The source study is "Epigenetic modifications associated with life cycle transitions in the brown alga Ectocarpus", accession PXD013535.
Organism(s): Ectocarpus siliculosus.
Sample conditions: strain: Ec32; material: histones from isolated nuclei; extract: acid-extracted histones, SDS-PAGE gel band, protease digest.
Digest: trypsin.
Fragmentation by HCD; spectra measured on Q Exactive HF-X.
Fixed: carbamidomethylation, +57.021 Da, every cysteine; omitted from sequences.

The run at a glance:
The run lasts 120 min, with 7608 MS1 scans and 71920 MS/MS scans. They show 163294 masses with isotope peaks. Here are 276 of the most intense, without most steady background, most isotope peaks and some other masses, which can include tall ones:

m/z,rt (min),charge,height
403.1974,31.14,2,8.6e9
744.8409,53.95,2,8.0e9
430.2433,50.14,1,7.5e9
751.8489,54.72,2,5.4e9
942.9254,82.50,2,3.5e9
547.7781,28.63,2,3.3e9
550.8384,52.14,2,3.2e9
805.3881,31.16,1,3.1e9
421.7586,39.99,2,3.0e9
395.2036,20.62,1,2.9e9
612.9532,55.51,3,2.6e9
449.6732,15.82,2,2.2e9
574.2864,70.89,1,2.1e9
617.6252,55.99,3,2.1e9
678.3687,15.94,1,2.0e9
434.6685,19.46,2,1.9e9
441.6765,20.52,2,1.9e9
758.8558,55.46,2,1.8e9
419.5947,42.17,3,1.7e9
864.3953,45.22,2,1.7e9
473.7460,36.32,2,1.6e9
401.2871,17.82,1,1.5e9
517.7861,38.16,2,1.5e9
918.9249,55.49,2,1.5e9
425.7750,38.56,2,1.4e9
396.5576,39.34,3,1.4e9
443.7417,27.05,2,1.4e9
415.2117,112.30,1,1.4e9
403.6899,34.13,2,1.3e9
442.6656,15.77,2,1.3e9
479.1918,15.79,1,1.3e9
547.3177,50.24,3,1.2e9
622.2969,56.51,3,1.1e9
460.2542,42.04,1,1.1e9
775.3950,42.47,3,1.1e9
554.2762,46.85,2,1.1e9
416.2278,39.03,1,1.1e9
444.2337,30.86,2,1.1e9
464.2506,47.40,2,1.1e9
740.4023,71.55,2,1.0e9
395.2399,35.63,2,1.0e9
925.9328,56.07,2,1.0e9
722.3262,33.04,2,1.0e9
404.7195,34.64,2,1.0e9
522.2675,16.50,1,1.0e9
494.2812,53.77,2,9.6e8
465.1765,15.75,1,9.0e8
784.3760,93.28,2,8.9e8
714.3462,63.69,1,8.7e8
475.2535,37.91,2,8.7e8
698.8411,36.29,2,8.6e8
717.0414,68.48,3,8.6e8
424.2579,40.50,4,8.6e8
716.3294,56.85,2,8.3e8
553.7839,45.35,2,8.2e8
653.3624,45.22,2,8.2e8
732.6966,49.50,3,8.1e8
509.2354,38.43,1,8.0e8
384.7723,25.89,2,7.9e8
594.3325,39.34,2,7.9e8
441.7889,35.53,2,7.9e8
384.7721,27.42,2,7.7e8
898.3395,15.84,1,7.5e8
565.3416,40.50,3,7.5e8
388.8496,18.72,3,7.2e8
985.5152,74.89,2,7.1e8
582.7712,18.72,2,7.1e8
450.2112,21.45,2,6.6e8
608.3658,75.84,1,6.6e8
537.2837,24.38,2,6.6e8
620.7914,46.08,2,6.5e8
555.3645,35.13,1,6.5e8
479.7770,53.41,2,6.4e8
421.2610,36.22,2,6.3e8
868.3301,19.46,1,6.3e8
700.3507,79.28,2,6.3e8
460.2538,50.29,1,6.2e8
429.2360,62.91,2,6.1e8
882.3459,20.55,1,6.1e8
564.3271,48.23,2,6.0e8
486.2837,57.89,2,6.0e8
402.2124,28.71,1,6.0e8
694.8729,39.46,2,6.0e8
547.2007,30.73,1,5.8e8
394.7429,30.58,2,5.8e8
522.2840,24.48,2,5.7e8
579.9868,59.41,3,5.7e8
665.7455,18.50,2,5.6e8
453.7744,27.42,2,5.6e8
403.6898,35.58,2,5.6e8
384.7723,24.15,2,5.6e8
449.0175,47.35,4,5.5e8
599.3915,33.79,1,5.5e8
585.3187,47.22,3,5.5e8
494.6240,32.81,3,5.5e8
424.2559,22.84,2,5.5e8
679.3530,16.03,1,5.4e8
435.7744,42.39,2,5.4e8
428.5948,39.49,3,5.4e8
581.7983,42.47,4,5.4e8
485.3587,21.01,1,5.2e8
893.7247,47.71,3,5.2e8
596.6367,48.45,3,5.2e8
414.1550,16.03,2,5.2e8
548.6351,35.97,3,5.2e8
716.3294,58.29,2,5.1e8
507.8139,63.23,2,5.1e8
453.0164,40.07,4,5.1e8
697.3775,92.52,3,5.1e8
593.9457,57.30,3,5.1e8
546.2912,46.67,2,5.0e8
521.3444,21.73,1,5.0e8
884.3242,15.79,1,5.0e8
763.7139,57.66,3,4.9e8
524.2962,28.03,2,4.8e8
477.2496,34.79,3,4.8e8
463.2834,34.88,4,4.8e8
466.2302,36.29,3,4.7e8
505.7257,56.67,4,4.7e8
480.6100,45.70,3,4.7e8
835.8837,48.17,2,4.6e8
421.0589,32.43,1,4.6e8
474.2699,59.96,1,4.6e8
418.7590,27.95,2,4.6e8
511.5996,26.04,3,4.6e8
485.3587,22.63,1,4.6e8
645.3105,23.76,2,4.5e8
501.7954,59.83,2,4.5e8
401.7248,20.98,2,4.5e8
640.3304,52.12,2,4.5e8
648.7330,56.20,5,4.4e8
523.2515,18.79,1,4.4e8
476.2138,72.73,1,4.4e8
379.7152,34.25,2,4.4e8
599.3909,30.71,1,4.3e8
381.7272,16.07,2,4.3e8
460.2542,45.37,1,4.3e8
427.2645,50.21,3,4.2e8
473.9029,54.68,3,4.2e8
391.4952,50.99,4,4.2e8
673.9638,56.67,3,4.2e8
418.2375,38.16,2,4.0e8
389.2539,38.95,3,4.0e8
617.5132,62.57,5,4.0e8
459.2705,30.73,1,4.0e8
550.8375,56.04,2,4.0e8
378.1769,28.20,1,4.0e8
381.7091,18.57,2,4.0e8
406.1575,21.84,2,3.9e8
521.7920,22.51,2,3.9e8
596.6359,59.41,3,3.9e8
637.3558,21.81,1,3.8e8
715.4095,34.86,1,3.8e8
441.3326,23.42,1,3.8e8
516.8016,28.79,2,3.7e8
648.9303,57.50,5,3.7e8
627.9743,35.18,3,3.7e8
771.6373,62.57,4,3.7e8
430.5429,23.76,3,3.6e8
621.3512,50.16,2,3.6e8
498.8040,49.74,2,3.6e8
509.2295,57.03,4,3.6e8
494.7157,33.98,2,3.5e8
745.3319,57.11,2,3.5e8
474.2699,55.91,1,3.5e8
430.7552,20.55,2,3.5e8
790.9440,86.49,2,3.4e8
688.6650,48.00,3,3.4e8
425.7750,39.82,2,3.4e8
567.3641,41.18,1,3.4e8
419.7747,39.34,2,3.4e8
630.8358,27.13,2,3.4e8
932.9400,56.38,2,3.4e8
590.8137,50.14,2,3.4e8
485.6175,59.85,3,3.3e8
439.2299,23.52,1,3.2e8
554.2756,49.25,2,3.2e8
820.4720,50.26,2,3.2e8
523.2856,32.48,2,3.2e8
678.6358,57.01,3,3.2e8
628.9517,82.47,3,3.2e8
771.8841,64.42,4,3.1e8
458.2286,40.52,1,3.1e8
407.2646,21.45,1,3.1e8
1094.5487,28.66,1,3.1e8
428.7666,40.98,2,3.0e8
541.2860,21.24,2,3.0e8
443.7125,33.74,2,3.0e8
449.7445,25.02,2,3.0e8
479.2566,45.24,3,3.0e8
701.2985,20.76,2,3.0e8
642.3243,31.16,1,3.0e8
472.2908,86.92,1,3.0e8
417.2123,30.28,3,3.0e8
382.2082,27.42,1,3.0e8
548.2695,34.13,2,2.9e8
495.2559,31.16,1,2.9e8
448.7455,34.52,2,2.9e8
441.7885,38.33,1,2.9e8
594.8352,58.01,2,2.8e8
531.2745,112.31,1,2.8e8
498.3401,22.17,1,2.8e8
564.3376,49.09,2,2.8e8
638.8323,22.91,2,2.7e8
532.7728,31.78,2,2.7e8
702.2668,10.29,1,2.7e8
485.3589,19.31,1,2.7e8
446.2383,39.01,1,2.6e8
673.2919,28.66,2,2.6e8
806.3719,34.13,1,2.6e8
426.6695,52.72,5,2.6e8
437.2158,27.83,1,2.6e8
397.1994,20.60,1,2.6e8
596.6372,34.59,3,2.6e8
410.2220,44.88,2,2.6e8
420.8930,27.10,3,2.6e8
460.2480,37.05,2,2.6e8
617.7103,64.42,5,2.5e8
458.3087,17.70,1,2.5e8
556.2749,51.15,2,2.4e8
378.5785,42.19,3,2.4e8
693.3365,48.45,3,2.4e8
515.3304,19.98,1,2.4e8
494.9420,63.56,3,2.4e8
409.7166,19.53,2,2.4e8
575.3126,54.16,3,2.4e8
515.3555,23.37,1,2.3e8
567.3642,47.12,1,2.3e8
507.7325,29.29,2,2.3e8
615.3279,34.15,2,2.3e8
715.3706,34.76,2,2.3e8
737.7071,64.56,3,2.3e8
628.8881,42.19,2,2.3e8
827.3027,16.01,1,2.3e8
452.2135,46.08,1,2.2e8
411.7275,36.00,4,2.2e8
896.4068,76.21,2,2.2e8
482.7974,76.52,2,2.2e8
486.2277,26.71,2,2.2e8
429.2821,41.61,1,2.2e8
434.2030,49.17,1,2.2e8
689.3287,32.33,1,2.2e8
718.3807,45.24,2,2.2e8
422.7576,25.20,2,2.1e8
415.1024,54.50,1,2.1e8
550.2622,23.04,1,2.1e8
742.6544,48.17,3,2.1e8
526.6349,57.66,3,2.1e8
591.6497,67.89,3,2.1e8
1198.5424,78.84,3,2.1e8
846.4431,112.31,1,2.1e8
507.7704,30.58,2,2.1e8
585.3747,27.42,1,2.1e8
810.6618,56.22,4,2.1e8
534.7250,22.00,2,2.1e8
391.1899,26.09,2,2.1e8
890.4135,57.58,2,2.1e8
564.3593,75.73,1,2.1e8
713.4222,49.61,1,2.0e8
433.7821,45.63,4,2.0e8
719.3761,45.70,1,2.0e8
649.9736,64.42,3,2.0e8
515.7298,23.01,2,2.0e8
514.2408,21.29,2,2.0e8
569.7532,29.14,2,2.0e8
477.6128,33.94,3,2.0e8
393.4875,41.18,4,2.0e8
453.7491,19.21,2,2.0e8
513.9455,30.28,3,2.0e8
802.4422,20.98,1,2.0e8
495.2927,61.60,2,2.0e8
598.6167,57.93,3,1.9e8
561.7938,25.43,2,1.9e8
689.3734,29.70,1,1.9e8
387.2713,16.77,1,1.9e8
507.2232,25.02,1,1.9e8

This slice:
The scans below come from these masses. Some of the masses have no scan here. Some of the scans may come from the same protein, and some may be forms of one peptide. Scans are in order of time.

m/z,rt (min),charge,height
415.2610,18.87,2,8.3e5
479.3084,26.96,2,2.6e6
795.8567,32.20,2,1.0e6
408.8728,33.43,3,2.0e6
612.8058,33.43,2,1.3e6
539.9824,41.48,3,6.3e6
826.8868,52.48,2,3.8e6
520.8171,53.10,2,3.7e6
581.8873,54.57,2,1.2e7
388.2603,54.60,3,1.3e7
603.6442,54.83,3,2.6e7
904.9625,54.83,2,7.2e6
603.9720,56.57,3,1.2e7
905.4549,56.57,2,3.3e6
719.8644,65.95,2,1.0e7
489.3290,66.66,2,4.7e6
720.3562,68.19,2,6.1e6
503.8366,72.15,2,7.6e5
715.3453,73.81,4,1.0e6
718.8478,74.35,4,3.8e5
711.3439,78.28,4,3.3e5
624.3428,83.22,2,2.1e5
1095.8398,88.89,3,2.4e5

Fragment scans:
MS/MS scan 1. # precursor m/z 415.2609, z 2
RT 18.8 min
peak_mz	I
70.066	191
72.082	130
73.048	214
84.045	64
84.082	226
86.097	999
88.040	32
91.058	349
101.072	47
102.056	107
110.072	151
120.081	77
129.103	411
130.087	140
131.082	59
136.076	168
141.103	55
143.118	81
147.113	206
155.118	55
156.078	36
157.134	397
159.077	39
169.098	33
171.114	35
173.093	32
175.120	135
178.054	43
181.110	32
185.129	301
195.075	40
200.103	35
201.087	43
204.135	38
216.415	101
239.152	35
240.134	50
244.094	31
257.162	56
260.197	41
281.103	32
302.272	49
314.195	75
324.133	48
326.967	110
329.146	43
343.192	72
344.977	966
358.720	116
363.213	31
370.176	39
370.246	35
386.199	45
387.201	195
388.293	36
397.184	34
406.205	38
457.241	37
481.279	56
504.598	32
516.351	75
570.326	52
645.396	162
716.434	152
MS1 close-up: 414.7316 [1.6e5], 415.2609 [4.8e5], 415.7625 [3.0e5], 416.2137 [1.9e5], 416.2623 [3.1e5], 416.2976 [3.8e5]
Call: LAEQKIK
Reliability: 0.99
Annotation:
- 84.045: immonium E-18
- 84.082: immonium K-17
- 86.097: immonium L/I
- 101.072: immonium Q
- 102.056: immonium E
- 129.103: y1-18
- 130.087: y1-17
- 147.113: y1
- 157.134: a2
- 185.129: b2
- 260.197: y2
- 314.195: y5-18(2+)
- 329.146: int(AEQ)
- 358.720: y6(2+)
- 370.246: int(QKI)
- 388.293: y3
- 457.241: int(AEQK)
- 516.351: y4
- 570.326: b5
- 645.396: y5
- 716.434: y6

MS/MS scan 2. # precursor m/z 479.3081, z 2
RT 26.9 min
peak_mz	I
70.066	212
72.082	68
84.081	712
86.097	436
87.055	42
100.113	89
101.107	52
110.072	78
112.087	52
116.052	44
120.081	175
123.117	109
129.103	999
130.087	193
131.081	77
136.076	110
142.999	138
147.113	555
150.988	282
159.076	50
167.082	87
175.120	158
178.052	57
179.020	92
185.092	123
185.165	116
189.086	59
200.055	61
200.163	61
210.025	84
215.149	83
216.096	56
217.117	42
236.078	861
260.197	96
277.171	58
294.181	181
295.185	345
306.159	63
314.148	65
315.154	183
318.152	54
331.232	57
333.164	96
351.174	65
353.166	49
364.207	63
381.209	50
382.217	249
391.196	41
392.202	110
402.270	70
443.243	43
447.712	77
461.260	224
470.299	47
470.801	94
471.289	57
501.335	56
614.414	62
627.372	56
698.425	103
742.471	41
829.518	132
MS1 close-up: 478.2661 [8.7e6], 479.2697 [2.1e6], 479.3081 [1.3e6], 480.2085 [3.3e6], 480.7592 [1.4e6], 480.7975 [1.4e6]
Call: KSQLVAAIK
Reliability: 0.99
Annotation:
- 72.082: immonium V
- 84.081: immonium K-17
- 86.097: immonium L/I
- 101.107: a1
- 129.103: y1-18
- 130.087: y1-17
- 147.113: y1
- 260.197: y2
- 331.232: y3
- 402.270: y4
- 470.299: p-18(2+)
- 470.801: p-17(2+)
- 501.335: y5
- 614.414: y6
- 627.372: b6
- 698.425: b7
- 742.471: y7
- 829.518: y8

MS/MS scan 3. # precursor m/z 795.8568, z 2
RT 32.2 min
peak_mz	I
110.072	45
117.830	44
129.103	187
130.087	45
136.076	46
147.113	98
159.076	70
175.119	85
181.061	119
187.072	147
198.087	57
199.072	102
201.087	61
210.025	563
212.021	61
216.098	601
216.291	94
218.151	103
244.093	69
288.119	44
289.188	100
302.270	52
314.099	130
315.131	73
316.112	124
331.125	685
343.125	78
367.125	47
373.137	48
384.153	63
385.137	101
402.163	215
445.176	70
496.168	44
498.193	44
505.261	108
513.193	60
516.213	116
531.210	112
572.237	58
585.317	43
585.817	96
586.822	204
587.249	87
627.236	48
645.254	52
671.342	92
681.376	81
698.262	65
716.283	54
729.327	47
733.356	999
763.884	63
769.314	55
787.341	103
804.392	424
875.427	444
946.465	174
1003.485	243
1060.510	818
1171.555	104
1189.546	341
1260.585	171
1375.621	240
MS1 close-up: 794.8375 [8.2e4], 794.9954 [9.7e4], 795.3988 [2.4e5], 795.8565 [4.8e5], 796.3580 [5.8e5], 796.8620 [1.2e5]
Call: SQDAEGGAAAPMSEAAK
Reliability: 0.99
Annotation:
- 129.103: y1-18
- 130.087: y1-17
- 147.113: y1
- 159.076: int(DA-28)
- 187.072: int(DA)
- 198.087: b2-18
- 199.072: b2-17
- 201.087: int(AE)
- 216.098: b2
- 218.151: y2
- 244.093: int(QD)
- 288.119: int(SEA)
- 289.188: y3
- 314.099: b3-17
- 315.131: int(QDA)
- 316.112: int(DAE)
- 331.125: b3
- 373.137: int(DAEG)
- 384.153: b4-18
- 385.137: b4-17
- 402.163: b4
- 445.176: int(PMSE)
- 505.261: y5
- 513.193: b5-18
- 516.213: int(PMSEA)
- 531.210: b5
- 587.249: int(PMSEAA)
- 627.236: b7-18
- 645.254: b7
- 716.283: b8
- 733.356: y7
- 769.314: b9-18
- 787.341: p-17(2+)
- 804.392: y8
- 875.427: y9
- 946.465: y10
- 1003.485: y11
- 1060.510: y12
- 1171.555: y13-18
- 1189.546: y13
- 1260.585: y14
- 1375.621: y15

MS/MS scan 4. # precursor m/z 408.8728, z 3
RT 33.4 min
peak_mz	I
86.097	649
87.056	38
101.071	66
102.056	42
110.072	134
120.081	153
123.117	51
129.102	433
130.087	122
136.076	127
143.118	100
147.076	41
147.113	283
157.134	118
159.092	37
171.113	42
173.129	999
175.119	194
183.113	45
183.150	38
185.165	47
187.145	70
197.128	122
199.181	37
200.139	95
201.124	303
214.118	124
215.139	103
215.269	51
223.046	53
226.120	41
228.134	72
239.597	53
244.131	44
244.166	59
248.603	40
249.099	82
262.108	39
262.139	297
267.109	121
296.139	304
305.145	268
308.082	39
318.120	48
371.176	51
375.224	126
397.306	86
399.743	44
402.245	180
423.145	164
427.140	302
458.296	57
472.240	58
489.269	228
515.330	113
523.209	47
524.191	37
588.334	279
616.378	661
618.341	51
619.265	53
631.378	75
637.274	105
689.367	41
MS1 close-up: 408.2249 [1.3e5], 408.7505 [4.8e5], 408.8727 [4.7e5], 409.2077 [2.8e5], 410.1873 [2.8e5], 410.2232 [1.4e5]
Call: EHCPIVNLDK
Reliability: 0.99
Annotation:
- 86.097: immonium L/I
- 87.056: immonium N
- 102.056: a1
- 110.072: immonium H
- 129.102: y1-18
- 130.087: y1-17
- 147.113: y1
- 244.131: y2-18
- 249.099: b2-18
- 262.139: y2
- 267.109: b2
- 371.176: int(CPI)
- 375.224: y3
- 399.743: y7(2+)
- 427.140: b3
- 472.240: y4-17
- 489.269: y4
- 524.191: b4
- 588.334: y5
- 619.265: b5-18
- 637.274: b5

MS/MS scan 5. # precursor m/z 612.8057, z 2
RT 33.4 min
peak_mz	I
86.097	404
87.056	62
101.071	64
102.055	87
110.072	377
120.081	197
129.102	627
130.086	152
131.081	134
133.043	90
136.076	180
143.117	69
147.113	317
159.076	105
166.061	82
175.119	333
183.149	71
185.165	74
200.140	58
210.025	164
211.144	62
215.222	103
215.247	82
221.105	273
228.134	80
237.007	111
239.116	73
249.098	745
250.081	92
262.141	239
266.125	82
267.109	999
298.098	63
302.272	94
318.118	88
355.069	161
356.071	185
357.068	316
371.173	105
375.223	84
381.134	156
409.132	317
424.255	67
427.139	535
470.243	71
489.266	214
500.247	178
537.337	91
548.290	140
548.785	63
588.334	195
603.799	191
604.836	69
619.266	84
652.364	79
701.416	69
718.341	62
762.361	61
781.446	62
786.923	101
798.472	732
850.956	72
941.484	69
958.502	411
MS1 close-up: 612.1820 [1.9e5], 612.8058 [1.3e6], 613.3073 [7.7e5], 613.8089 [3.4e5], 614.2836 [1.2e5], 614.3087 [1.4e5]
The same neutral mass as scan 4, in a different charge state and at about the same time. Shared peaks include scan 4's b2, b3, y1, y2, y3, y4 and y5.
Call: EHCPIVNLDK
Reliability: 0.99
Annotation:
- 86.097: immonium L/I
- 87.056: immonium N
- 102.055: a1
- 110.072: immonium H
- 129.102: y1-18
- 130.086: y1-17
- 133.043: immonium C(cam)
- 147.113: y1
- 183.149: int(PI-28)
- 200.140: int(NL-28)
- 211.144: int(PI)
- 228.134: int(NL)
- 239.116: a2
- 249.098: b2-18
- 262.141: y2
- 267.109: b2
- 298.098: int(HC)
- 371.173: int(CPI)
- 375.223: y3
- 409.132: b3-18
- 424.255: int(PIVN)
- 427.139: b3
- 470.243: int(CPIV)
- 489.266: y4
- 537.337: int(PIVNL)
- 548.290: y9(2+)
- 588.334: y5
- 603.799: p-18(2+)
- 619.266: b5-18
- 652.364: int(PIVNLD)
- 701.416: y6
- 718.341: b6-18
- 781.446: y7-17
- 798.472: y7
- 941.484: y8-17
- 958.502: y8

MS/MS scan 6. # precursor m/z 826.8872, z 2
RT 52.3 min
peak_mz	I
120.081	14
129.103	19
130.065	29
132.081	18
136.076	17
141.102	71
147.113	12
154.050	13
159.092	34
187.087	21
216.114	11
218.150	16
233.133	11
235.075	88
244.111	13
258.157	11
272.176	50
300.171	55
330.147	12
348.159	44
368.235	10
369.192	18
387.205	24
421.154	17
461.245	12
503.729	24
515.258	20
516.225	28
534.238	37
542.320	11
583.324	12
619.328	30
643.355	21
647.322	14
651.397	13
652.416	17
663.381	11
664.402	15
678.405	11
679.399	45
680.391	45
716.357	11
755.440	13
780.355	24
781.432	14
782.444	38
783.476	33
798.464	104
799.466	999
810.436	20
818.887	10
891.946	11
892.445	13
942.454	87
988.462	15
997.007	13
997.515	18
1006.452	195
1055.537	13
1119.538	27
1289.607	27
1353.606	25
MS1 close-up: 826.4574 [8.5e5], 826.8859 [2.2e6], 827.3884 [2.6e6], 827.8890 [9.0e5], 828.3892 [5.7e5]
Call: LWSM(ox)LPEGTM(ox)EQAK
Reliability: 0.99
Annotation:
- 129.103: y1-18
- 147.113: y1
- 159.092: immonium W
- 218.150: y2
- 272.176: a2
- 300.171: b2
- 330.147: int(SM(ox)L-18)
- 348.159: int(SM(ox)L)
- 369.192: b3-18
- 387.205: b3
- 421.154: int(WSM(ox))
- 503.729: y9(2+)
- 516.225: b4-18
- 534.238: b4
- 583.324: b5-64
- 619.328: a5
- 647.322: b5
- 716.357: y7-64
- 780.355: y7
- 942.454: y9-64
- 1006.452: y9
- 1055.537: y10-64
- 1119.538: y10
- 1289.607: y12-64
- 1353.606: y12

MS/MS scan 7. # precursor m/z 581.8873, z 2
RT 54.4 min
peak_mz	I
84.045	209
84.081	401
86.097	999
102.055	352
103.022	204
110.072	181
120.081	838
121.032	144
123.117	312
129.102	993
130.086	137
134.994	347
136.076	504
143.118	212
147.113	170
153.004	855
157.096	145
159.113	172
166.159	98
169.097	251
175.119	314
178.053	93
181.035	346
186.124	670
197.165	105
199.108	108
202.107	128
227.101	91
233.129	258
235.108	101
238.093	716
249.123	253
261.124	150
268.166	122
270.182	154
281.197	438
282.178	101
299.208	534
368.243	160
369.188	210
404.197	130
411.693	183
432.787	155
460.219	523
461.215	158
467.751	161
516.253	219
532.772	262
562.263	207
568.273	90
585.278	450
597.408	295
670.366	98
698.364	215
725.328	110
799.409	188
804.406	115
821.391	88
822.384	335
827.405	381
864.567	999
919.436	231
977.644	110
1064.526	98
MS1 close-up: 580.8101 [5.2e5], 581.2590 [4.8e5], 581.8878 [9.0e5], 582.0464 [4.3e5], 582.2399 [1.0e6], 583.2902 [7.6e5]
Call: GKLPAVPIIVR
Reliability: 0.90
Annotation:
- 84.081: immonium K-17
- 86.097: immonium L/I
- 169.097: b2-17
- 175.119: y1
- 186.124: b2
- 268.166: int(PAV)
- 281.197: b3-18
- 282.178: b3-17
- 299.208: b3
- 432.787: y8(2+)
- 597.408: y5
- 864.567: y8
- 977.644: y9

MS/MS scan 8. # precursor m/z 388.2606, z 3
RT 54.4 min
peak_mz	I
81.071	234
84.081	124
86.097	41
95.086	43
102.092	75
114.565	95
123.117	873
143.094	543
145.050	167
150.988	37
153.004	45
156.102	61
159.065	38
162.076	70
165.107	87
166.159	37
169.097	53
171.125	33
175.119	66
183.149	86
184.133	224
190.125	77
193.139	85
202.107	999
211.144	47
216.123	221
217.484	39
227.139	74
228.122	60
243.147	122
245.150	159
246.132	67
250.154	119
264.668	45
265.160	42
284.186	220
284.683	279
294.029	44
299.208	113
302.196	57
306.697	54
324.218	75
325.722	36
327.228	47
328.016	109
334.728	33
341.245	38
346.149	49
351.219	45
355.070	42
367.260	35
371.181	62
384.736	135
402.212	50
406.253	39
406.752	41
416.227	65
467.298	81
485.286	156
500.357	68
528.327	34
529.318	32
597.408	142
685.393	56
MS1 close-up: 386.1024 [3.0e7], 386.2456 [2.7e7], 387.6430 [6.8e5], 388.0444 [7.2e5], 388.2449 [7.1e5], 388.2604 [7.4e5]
Same neutral mass as scan 7, in a different charge state and at about the same time. Shared peaks include scan 7's b3, y1 and y5.
Call: GKLPAVPIIVR
Reliability: 0.90
Annotation:
- 84.081: immonium K-17
- 86.097: immonium L/I
- 169.097: b2-17
- 175.119: y1
- 299.208: b3
- 467.298: b5
- 500.357: y4
- 597.408: y5

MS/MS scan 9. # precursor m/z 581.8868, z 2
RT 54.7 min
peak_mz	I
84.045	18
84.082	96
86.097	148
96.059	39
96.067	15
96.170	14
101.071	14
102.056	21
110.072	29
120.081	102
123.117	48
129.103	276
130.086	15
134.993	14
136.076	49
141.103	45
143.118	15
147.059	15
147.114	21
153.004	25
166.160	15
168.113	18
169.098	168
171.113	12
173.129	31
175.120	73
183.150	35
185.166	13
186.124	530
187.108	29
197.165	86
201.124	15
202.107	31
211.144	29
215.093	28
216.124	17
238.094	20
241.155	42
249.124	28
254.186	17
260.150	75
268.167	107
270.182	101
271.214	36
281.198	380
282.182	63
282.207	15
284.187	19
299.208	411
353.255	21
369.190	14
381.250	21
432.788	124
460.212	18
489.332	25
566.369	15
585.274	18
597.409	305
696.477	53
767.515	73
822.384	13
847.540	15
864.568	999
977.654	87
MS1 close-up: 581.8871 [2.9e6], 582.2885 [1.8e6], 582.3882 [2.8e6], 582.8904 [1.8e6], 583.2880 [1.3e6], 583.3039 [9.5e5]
Same neutral mass as scan 8, at another charge and at about the same time. Shared peaks include that scan's b3, y1 and y5.
Call: GKLPAVPIIVR
Reliability: 0.99
Annotation:
- 84.082: immonium K-17
- 86.097: immonium L/I
- 143.118: int(AV-28)
- 168.113: b2-18
- 169.098: b2-17
- 171.113: int(AV)
- 175.120: y1
- 183.150: int(LP-28)
- 186.124: b2
- 211.144: int(LP)
- 268.167: int(PAV)
- 271.214: a3
- 281.198: b3-18
- 282.182: b3-17
- 299.208: b3
- 381.250: int(LPAV)
- 432.788: y8(2+)
- 489.332: y9(2+)
- 566.369: b6
- 597.409: y5
- 696.477: y6
- 767.515: y7
- 847.540: y8-17
- 864.568: y8
- 977.654: y9

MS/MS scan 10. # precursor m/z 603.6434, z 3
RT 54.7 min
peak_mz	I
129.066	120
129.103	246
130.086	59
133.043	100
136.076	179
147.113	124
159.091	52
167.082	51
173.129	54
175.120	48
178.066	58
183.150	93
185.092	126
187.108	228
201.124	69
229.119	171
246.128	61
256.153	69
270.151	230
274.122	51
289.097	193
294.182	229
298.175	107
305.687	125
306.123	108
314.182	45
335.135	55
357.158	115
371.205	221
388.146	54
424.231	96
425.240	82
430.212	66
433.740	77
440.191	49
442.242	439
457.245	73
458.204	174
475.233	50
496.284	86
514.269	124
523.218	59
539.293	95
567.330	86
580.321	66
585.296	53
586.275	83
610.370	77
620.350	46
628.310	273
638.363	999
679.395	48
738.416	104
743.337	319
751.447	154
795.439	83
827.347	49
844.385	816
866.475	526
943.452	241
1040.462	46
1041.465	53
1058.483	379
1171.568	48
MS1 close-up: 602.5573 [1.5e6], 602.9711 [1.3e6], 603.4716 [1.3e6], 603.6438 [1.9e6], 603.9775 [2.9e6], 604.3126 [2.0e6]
Call: AGGGKAPVIDVTDNGYFK
Reliability: 0.99
Annotation:
- 129.066: b2
- 129.103: y1-18
- 130.086: y1-17
- 136.076: immonium Y
- 147.113: y1
- 173.129: int(VT-28)
- 201.124: int(VT)
- 229.119: int(ID)
- 270.151: b7(2+)
- 294.182: y2
- 314.182: int(GGKA)
- 335.135: int(NGY)
- 371.205: b5
- 388.146: int(TDNG)
- 424.231: b6-18
- 425.240: int(PVID)
- 433.740: b10(2+)
- 442.242: b6
- 457.245: y3
- 514.269: y4
- 539.293: b7
- 610.370: a8
- 620.350: b8-18
- 628.310: y5
- 638.363: b8
- 743.337: y6
- 751.447: b9
- 844.385: y7
- 866.475: b10
- 943.452: y8
- 1040.462: y9-18
- 1041.465: y9-18 M+1
- 1058.483: y9
- 1171.568: y10

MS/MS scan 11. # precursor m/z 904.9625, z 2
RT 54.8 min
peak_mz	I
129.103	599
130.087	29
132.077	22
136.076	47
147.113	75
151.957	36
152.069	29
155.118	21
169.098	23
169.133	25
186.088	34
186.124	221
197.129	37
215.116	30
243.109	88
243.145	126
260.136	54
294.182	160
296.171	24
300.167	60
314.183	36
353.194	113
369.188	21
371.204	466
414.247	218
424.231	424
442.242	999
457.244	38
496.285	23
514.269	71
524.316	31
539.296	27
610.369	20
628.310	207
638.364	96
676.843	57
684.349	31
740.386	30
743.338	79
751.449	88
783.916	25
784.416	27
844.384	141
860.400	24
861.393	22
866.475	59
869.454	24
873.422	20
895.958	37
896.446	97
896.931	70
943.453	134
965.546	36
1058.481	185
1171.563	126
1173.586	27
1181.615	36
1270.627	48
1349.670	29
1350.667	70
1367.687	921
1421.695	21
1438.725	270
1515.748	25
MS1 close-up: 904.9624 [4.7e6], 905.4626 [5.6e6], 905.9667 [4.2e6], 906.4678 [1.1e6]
The same neutral mass as scan 10, at another charge and at about the same time. Shared peaks include that scan's y3, y4, y5, y6, y7, y8, y9 and y10.
Call: AGGGKAPVIDVTDNGYFK
Reliability: 0.99
Annotation:
- 129.103: y1-18
- 130.087: y1-17
- 136.076: immonium Y
- 147.113: y1
- 169.098: int(AP)
- 169.133: int(PV-28)
- 186.088: b3
- 186.124: int(GK)
- 197.129: int(PV)
- 215.116: a4
- 243.109: b4
- 243.145: int(GGK)
- 294.182: y2
- 300.167: int(GGGK)
- 314.183: int(GGKA)
- 353.194: b5-18
- 371.204: b5
- 414.247: a6
- 424.231: b6-18
- 442.242: b6
- 457.244: y3
- 514.269: y4
- 539.296: b7
- 610.369: a8
- 628.310: y5
- 638.364: b8
- 676.843: b15(2+)
- 684.349: y12(2+)
- 743.338: y6
- 751.449: b9
- 783.916: y14(2+)
- 784.416: y14(2+) M+1
- 844.384: y7
- 866.475: b10
- 869.454: y17(2+)
- 895.958: p-18(2+)
- 896.446: p-17(2+)
- 943.453: y8
- 965.546: b11
- 1058.481: y9
- 1171.563: y10
- 1181.615: b13
- 1270.627: y11
- 1349.670: y12-18
- 1350.667: y12-17
- 1367.687: y12
- 1421.695: y13-17
- 1438.725: y13
- 1515.748: b16

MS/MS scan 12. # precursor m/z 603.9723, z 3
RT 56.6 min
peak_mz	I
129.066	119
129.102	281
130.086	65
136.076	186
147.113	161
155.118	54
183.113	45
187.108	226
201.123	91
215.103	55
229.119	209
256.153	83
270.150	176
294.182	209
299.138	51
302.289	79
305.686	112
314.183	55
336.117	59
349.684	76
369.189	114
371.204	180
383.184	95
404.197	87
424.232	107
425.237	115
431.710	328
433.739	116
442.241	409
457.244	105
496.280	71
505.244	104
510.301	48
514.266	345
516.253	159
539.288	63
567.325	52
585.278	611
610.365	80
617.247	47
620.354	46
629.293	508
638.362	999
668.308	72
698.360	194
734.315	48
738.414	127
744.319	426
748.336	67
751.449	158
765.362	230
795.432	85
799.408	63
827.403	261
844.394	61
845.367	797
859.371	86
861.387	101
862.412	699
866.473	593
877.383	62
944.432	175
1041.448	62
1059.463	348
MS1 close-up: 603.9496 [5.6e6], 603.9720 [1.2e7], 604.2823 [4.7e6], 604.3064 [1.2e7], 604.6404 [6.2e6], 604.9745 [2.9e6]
Relative to scan 11, this peptide measures about 0.98 Da heavier. The peaks in common include scan 11's b7, b8, b9, b10, y1, y2, y3 and y4. Shifted by that mass: scan 11's y5 to 629.293, y6 to 744.319, y7 to 845.367, y8 to 944.432, y9 to 1059.463.
Call: AGGGKAPVIDVTDN(deam)GYFK
Reliability: 0.99
Annotation:
- 129.066: b2
- 129.102: y1-18
- 130.086: y1-17
- 136.076: immonium Y
- 147.113: y1
- 183.113: int(VT-18)
- 187.108: int(DV-28)
- 201.123: int(VT)
- 215.103: int(DV)
- 229.119: int(ID)
- 270.150: b7(2+)
- 294.182: y2
- 314.183: int(GGKA)
- 336.117: int(N(deam)GY)
- 371.204: b5
- 424.232: b6-18
- 425.237: int(PVID)
- 433.739: b10(2+)
- 442.241: b6
- 457.244: y3
- 514.266: y4
- 539.288: b7
- 610.365: a8
- 620.354: b8-18
- 629.293: y5
- 638.362: b8
- 744.319: y6
- 751.449: b9
- 845.367: y7
- 866.473: b10
- 944.432: y8
- 1041.448: y9-18
- 1059.463: y9

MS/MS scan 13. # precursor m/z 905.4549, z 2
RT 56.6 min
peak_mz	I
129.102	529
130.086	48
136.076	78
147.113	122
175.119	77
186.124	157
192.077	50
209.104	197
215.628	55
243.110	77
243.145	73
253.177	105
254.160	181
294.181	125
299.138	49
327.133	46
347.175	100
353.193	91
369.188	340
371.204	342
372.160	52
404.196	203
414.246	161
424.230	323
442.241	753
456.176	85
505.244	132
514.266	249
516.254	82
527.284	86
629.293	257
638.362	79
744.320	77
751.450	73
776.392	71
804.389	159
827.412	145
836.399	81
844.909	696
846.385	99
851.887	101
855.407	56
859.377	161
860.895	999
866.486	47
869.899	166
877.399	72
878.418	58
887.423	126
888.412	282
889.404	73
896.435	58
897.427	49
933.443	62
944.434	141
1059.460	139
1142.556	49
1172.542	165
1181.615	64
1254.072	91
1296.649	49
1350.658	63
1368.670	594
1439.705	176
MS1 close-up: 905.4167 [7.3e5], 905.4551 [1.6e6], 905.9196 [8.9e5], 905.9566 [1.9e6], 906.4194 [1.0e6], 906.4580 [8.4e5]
Same neutral mass as scan 12, in a different charge state and at about the same time. Recurring here: that scan's b9, y1, y2, y4, y5, y6, y8 and y9.
Call: AGGGKAPVIDVTDN(deam)GYFK
Reliability: 0.99
Annotation:
- 129.102: y1-18
- 130.086: y1-17
- 136.076: immonium Y
- 147.113: y1
- 186.124: int(GK)
- 243.110: b4
- 243.145: int(GGK)
- 294.181: y2
- 353.193: b5-18
- 371.204: b5
- 414.246: a6
- 424.230: b6-18
- 442.241: b6
- 514.266: y4
- 629.293: y5
- 638.362: b8
- 744.320: y6
- 751.450: b9
- 944.434: y8
- 1059.460: y9
- 1172.542: y10
- 1181.615: b13
- 1296.649: b14
- 1350.658: y12-18
- 1368.670: y12
- 1439.705: y13

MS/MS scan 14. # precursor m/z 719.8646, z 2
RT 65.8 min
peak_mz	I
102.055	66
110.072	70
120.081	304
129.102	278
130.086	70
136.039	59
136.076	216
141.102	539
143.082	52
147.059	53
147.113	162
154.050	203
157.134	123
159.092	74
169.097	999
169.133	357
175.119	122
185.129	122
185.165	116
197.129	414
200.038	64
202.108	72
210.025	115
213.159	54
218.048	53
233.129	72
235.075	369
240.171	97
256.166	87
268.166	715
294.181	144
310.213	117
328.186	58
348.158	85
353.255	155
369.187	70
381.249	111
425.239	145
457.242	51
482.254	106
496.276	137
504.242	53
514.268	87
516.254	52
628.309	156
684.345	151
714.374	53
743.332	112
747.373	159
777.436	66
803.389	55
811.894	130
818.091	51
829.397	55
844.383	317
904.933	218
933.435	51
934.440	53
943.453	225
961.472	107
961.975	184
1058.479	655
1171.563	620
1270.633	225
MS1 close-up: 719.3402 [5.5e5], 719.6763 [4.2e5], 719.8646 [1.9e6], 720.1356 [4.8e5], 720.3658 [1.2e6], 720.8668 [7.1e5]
Against scan 10, this peptide measures about 370.19 Da lighter. Shared peaks include that scan's y3, y4, y5, y6, y7, y8, y9 and y10. Moved by the same mass: scan 10's b7 to 169.097 (b2 here), b8 to 268.166 (b3 here), b9 to 381.249 (b4 here), b10 to 496.276 (b5 here).
Call: APVIDVTDNGYFK
Reliability: 0.99
Annotation:
- 120.081: immonium F
- 129.102: y1-18
- 130.086: y1-17
- 136.076: immonium Y
- 141.102: a2
- 147.113: y1
- 169.097: b2
- 169.133: int(PV-28)
- 185.165: int(VI-28)
- 197.129: int(PV)
- 213.159: int(VI)
- 240.171: a3
- 268.166: b3
- 294.181: y2
- 310.213: int(PVI)
- 328.186: int(VID)
- 353.255: a4
- 381.249: b4
- 425.239: int(PVID)
- 457.242: y3
- 496.276: b5
- 514.268: y4
- 628.309: y5
- 684.345: y12(2+)
- 743.332: y6
- 844.383: y7
- 943.453: y8
- 1058.479: y9
- 1171.563: y10
- 1270.633: y11

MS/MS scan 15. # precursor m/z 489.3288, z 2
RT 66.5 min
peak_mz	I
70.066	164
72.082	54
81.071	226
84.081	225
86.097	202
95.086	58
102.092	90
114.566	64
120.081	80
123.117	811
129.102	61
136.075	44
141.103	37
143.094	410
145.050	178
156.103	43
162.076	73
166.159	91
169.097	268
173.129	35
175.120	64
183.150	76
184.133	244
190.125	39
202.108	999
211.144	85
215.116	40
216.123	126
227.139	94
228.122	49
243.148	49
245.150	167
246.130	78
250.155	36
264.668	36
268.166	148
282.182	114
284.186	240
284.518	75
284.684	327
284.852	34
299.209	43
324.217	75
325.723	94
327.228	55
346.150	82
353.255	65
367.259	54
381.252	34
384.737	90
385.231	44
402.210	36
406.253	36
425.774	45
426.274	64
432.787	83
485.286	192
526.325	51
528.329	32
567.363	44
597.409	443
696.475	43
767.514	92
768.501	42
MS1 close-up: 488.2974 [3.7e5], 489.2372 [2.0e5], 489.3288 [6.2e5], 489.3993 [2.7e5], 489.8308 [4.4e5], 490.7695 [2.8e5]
Relative to scan 9, the neutral mass is about 185.12 Da lighter. Shared peaks include that scan's y1, y5, y6, y7 and y8(2+). Moved by the same mass: that scan's b6 to 381.252 (b4 here).
Call: LPAVPIIVR
Reliability: 0.98
Annotation:
- 70.066: immonium P
- 72.082: immonium V
- 86.097: immonium L/I
- 175.120: y1
- 183.150: a2
- 211.144: b2
- 282.182: b3
- 299.209: y5(2+)
- 353.255: a4
- 381.252: b4
- 432.787: y8(2+)
- 597.409: y5
- 696.475: y6
- 767.514: y7

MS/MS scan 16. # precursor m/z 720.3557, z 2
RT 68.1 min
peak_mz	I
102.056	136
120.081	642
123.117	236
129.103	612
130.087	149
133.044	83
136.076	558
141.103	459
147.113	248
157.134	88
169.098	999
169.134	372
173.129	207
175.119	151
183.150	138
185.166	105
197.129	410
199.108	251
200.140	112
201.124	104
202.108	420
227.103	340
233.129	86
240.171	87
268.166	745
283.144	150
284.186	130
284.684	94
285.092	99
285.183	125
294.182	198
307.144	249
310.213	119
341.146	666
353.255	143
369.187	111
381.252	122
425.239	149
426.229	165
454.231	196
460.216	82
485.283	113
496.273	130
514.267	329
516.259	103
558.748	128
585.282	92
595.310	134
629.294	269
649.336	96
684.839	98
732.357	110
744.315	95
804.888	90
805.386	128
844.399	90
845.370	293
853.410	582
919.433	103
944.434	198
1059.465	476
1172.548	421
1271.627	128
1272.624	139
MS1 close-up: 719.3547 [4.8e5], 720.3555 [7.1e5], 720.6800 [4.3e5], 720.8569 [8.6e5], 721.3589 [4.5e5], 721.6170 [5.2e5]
Against scan 14, this peptide measures about 0.98 Da heavier. Shared peaks include that scan's b2, b3, b4, b5, y1, y2 and y4. Shifted by that mass: that scan's y5 to 629.294, y6 to 744.315, y7 to 845.370, y8 to 944.434, y9 to 1059.465.
Call: APVIDVTDN(deam)GYFK
Reliability: 0.99
Annotation:
- 120.081: immonium F
- 129.103: y1-18
- 130.087: y1-17
- 136.076: immonium Y
- 141.103: a2
- 147.113: y1
- 169.098: b2
- 169.134: int(PV-28)
- 173.129: int(VT-28)
- 197.129: int(PV)
- 201.124: int(VT)
- 240.171: a3
- 268.166: b3
- 294.182: y2
- 310.213: int(PVI)
- 353.255: a4
- 381.252: b4
- 425.239: int(PVID)
- 496.273: b5
- 514.267: y4
- 629.294: y5
- 684.839: y12(2+)
- 744.315: y6
- 845.370: y7
- 944.434: y8
- 1059.465: y9
- 1172.548: y10
- 1271.627: y11
- 1272.624: y11 M+1

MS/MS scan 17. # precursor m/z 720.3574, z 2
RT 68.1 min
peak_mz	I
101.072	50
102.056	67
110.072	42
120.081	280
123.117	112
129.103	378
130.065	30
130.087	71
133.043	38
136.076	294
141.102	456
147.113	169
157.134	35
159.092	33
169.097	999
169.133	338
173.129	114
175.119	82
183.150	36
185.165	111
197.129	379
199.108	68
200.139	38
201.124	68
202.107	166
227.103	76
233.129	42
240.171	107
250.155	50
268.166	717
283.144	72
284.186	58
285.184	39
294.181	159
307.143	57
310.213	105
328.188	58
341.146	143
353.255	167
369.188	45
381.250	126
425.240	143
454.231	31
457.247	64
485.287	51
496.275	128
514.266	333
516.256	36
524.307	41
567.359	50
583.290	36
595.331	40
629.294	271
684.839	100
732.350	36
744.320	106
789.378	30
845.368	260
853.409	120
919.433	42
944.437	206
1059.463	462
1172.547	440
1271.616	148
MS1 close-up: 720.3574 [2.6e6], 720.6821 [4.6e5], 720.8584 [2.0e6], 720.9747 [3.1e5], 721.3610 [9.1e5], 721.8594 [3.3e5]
Same precursor as scan 16 and at about the same time. Recurring here: that scan's y5, y6, y7, y8, y9, y10, y11 and y12(2+).
Call: APVIDVTDN(deam)GYFK
Reliability: 0.99
Annotation:
- 120.081: immonium F
- 129.103: y1-18
- 130.087: y1-17
- 136.076: immonium Y
- 141.102: a2
- 147.113: y1
- 169.097: b2
- 169.133: int(PV-28)
- 173.129: int(VT-28)
- 197.129: int(PV)
- 201.124: int(VT)
- 240.171: a3
- 250.155: b3-18
- 268.166: b3
- 294.181: y2
- 310.213: int(PVI)
- 328.188: int(VID)
- 353.255: a4
- 381.250: b4
- 425.240: int(PVID)
- 457.247: y3
- 496.275: b5
- 514.266: y4
- 524.307: int(PVIDV)
- 629.294: y5
- 684.839: y12(2+)
- 744.320: y6
- 845.368: y7
- 944.437: y8
- 1059.463: y9
- 1172.547: y10
- 1271.616: y11

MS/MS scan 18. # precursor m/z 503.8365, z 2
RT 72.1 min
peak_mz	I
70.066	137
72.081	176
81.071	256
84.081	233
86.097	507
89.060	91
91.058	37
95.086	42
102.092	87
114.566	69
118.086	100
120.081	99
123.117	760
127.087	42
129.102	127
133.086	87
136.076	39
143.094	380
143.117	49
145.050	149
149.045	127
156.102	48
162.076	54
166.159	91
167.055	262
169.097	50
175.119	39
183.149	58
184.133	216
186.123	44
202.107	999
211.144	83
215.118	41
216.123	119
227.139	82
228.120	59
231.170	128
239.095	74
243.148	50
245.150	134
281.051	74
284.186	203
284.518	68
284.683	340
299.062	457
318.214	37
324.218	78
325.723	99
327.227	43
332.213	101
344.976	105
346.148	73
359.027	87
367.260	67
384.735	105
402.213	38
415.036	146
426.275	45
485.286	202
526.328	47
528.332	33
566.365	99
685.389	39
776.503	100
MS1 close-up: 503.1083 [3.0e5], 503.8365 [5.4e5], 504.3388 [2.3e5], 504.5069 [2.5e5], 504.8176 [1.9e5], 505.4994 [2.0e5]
Call: GKLPAVPIIV
Reliability: 0.65
Annotation:
- 70.066: immonium P
- 72.081: immonium V
- 84.081: immonium K-17
- 86.097: immonium L/I
- 118.086: y1
- 169.097: b2-17
- 186.123: b2
- 231.170: y2
- 332.213: b7(2+)
- 566.365: b6
- 776.503: b8

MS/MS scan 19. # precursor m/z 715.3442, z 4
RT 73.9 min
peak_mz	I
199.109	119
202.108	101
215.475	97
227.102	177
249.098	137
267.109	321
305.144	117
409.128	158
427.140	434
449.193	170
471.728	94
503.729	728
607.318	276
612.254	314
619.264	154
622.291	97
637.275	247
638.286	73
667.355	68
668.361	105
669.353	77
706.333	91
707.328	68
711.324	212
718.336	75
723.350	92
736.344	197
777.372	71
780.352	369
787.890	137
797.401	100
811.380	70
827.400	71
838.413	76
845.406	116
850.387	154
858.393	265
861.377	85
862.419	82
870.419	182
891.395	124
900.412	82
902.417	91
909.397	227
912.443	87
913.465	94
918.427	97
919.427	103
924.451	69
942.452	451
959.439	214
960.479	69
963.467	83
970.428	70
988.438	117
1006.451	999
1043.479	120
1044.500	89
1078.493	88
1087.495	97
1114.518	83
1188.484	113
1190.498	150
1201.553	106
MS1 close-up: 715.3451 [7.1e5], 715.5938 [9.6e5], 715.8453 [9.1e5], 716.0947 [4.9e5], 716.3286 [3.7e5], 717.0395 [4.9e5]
Against scan 6, this peptide measures about 1205.59 Da heavier. The peaks in common include that scan's y7, y9 and y9(2+).
Call: EHCPIVNLDKLWSM(ox)LPEGTM(ox)EQAK
Reliability: 0.99
Annotation:
- 199.109: int(PE-28)
- 227.102: int(PE)
- 249.098: b2-18
- 267.109: b2
- 409.128: b3-18
- 427.140: b3
- 471.728: y9-64(2+)
- 503.729: y9(2+)
- 619.264: b5-18
- 622.291: y5
- 637.275: b5
- 718.336: b6-18
- 736.344: b6
- 780.352: y7
- 787.890: b13-18(2+)
- 850.387: b7
- 870.419: b14(2+)
- 891.395: y8-18
- 909.397: y8
- 942.452: y9-64
- 963.467: b8
- 988.438: y9-18
- 1006.451: y9
- 1078.493: b9
Likely interfering peptide: GGISAMDYWSTLK, charge 2, m/z 714.85; its peaks: y7 912.443, y8 1043.479, y9 1114.518, y10 1201.553

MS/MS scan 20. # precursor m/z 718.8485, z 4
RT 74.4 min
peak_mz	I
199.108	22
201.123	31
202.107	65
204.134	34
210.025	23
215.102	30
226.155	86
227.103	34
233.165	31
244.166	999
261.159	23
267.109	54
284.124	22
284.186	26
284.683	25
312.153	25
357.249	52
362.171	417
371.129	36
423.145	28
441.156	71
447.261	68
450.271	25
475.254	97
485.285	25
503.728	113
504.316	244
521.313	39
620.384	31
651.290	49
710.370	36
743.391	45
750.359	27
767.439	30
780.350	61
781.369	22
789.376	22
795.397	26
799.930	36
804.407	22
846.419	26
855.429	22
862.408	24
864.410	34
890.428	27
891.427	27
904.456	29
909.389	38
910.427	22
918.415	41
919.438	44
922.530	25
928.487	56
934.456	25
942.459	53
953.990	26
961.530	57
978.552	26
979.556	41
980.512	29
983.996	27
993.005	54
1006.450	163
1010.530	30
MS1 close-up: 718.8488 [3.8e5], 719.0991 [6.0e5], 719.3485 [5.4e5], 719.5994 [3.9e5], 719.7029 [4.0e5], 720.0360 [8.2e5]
Against scan 19, this peptide measures about 14.02 Da heavier. Shared peaks include scan 19's y7, y8, y9 and y9(2+). Shifted by that mass: that scan's b3 to 441.156, b5 to 651.290, b6 to 750.359, b7 to 864.410.
Call: E(me)HCPIVNLDKLWSM(ox)LPEGTM(ox)EQAK
Reliability: 0.70
Annotation:
- 201.123: y2-17
- 284.124: int(PEG)
- 362.171: y6(2+)
- 423.145: b3-18
- 441.156: b3
- 475.254: y4
- 503.728: y9(2+)
- 651.290: b5
- 750.359: b6
- 780.350: y7
- 795.397: b13-17(2+)
- 864.410: b7
- 909.389: y8
- 910.427: y23(3+)
- 1006.450: y9

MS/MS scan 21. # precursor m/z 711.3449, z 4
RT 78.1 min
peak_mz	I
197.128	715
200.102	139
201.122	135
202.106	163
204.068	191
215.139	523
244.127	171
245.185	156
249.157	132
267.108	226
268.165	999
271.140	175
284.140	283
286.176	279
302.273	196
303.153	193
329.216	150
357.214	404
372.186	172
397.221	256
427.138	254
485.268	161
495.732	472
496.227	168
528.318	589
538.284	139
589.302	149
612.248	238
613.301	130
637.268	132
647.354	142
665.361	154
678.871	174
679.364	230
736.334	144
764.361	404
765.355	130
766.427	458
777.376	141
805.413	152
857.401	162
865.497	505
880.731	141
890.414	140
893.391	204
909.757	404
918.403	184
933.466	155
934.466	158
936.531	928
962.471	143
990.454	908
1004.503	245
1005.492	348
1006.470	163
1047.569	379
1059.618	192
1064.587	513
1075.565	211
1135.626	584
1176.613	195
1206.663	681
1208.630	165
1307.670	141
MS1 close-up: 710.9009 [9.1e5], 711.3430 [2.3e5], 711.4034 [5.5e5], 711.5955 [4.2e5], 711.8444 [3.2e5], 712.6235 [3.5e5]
Compared with scan 19, this peptide measures about 16.00 Da lighter. Recurring here: that scan's b2, b3, b5 and b6. Shifted by that mass, divided by the ion's charge: that scan's y7 to 764.361, y8 to 893.391, y9 to 990.454, y9(2+) to 495.732.
Call: EHCPIVNLDKLWSM(ox)LPEGTMEQAK
Reliability: 0.90
Annotation:
- 201.122: y2-17
- 267.108: b2
- 427.138: b3
- 495.732: y9(2+)
- 637.268: b5
- 736.334: b6
- 764.361: y7
- 893.391: y8
- 990.454: y9
- 1176.613: y21-64(2+)
- 1208.630: y21(2+)

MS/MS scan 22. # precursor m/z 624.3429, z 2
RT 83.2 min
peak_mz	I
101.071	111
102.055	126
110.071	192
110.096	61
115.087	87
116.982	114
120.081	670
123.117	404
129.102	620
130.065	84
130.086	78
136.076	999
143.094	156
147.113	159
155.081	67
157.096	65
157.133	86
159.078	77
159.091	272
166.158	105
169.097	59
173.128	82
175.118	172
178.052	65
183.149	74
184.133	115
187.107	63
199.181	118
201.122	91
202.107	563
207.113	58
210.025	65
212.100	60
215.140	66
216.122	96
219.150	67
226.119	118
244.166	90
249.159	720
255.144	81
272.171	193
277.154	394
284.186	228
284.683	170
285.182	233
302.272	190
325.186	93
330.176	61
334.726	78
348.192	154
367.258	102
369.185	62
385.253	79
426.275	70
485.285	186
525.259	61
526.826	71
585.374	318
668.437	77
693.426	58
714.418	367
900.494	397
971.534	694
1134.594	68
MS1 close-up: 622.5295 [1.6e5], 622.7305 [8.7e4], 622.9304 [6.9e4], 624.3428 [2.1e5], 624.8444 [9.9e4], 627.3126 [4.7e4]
Call: LYAWESLLPR
Reliability: 0.99
Annotation:
- 102.055: immonium E
- 136.076: immonium Y
- 159.091: immonium W
- 173.128: int(SL-28)
- 175.118: y1
- 201.122: int(SL)
- 249.159: a2
- 255.144: y2-17
- 272.171: y2
- 277.154: b2
- 284.186: y5-18(2+)
- 330.176: b3-18
- 348.192: b3
- 385.253: y3
- 585.374: y5
- 714.418: y6
- 900.494: y7
- 971.534: y8
- 1134.594: y9

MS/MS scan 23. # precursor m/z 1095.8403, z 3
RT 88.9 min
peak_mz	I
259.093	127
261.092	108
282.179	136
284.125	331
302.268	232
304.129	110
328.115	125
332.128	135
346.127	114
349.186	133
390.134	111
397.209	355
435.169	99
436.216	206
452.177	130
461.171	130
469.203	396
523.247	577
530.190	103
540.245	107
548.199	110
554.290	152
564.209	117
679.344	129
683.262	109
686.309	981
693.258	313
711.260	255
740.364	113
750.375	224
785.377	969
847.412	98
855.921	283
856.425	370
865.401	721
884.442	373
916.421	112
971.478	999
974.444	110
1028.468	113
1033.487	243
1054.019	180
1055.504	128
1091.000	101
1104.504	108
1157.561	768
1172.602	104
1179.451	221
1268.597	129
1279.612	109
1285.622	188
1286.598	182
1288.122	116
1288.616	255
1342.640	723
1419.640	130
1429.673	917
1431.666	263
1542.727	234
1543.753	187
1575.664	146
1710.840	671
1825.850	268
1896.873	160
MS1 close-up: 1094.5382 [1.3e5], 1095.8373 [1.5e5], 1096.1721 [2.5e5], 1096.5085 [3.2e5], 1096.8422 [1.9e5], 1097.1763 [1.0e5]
Call: AMEESYPADANPLADPALSGQWSVVYSSSSR
Reliability: 0.99
Annotation:
- 259.093: int(EE)
- 261.092: int(ME)
- 282.179: int(PLA)
- 284.125: int(PAD)
- 304.129: a3
- 328.115: int(EES-18)
- 332.128: b3
- 346.127: int(EES)
- 349.186: y3
- 390.134: int(MEE)
- 397.209: int(PLAD)
- 436.216: y4
- 461.171: b4
- 469.203: int(PADAN)
- 523.247: y5
- 530.190: b5-18
- 548.199: b5
- 554.290: int(PALSGQ)
- 686.309: y6
- 693.258: b6-18
- 711.260: b6
- 785.377: y7
- 847.412: y16-17(2+)
- 855.921: y16(2+)
- 856.425: y16(2+) M+1
- 884.442: y8
- 971.478: y9
- 1054.019: y20(2+)
- 1157.561: y10
- 1179.451: b11
- 1268.597: y11-17
- 1279.612: y25-17(2+)
- 1285.622: y11
- 1288.122: y25(2+)
- 1288.616: y25(2+) M+1
- 1342.640: y12
- 1429.673: y13
- 1542.727: y14
- 1575.664: b15
- 1710.840: y16
- 1825.850: y17
- 1896.873: y18

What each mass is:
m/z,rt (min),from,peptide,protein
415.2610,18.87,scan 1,LAEQKIK,Large ribosomal subunit protein uL15/eL18 domain-containing protein (D7FX12)
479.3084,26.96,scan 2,KSQLVAAIK,Plastid lipid-associated protein/fibrillin conserved domain-containing protein (D8LNG8)
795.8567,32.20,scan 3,SQDAEGGAAAPMSEAAK,Plastid lipid-associated protein/fibrillin conserved domain-containing protein (D8LNG8)
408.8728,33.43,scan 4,EHCPIVNLDK,Large ribosomal subunit protein uL15/eL18 domain-containing protein (D7FX12)
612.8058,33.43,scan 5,EHCPIVNLDK,Large ribosomal subunit protein uL15/eL18 domain-containing protein (D7FX12)
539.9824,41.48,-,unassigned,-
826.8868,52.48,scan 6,LWSM(ox)LPEGTM(ox)EQAK,Large ribosomal subunit protein uL15/eL18 domain-containing protein (D7FX12)
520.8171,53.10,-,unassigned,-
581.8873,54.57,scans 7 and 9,GKLPAVPIIVR,Large ribosomal subunit protein uL15/eL18 domain-containing protein (D7FX12)
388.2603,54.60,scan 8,GKLPAVPIIVR,Large ribosomal subunit protein uL15/eL18 domain-containing protein (D7FX12)
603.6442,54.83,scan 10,AGGGKAPVIDVTDNGYFK,Large ribosomal subunit protein uL15/eL18 domain-containing protein (D7FX12)
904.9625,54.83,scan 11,AGGGKAPVIDVTDNGYFK,Large ribosomal subunit protein uL15/eL18 domain-containing protein (D7FX12)
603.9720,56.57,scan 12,AGGGKAPVIDVTDN(deam)GYFK,Large ribosomal subunit protein uL15/eL18 domain-containing protein (D7FX12)
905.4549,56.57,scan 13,AGGGKAPVIDVTDN(deam)GYFK,Large ribosomal subunit protein uL15/eL18 domain-containing protein (D7FX12)
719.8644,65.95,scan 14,APVIDVTDNGYFK,Large ribosomal subunit protein uL15/eL18 domain-containing protein (D7FX12)
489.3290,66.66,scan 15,LPAVPIIVR,Large ribosomal subunit protein uL15/eL18 domain-containing protein (D7FX12)
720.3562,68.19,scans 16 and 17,APVIDVTDN(deam)GYFK,Large ribosomal subunit protein uL15/eL18 domain-containing protein (D7FX12)
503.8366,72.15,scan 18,GKLPAVPIIV (uncertain),"Large ribosomal subunit protein uL15/eL18 domain-containing protein (D7FX12), if the peptide is right"
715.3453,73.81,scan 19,EHCPIVNLDKLWSM(ox)LPEGTM(ox)EQAK,Large ribosomal subunit protein uL15/eL18 domain-containing protein (D7FX12)
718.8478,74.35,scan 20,E(me)HCPIVNLDKLWSM(ox)LPEGTM(ox)EQAK (uncertain),"Large ribosomal subunit protein uL15/eL18 domain-containing protein (D7FX12), if the peptide is right"
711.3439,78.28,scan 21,EHCPIVNLDKLWSM(ox)LPEGTMEQAK,Large ribosomal subunit protein uL15/eL18 domain-containing protein (D7FX12)
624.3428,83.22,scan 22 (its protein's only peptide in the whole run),LYAWESLLPR,SET domain-containing protein (D7FMG1) (rests on one peptide)
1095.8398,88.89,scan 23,AMEESYPADANPLADPALSGQWSVVYSSSSR,Plastid lipid-associated protein/fibrillin conserved domain-containing protein (D8LNG8)

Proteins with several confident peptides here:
- Scans 1, 4, 5, 6, 7, 8, 9, 10, 11, 12, 13, 14, 15, 16, 17, 19 and 21: 8 peptides of Large ribosomal subunit protein uL15/eL18 domain-containing protein (Esi_0032_0042, D7FX12). These scans cover residues 68-109, 114-124 and 131-137 of its 147 residues. Scans 18 and 20 may belong here too.
- Scans 2, 3 and 23: 3 peptides of Plastid lipid-associated protein/fibrillin conserved domain-containing protein (Esi_0044_0134, D8LNG8). These scans cover residues 231-247 and 272-311 of its 332 residues.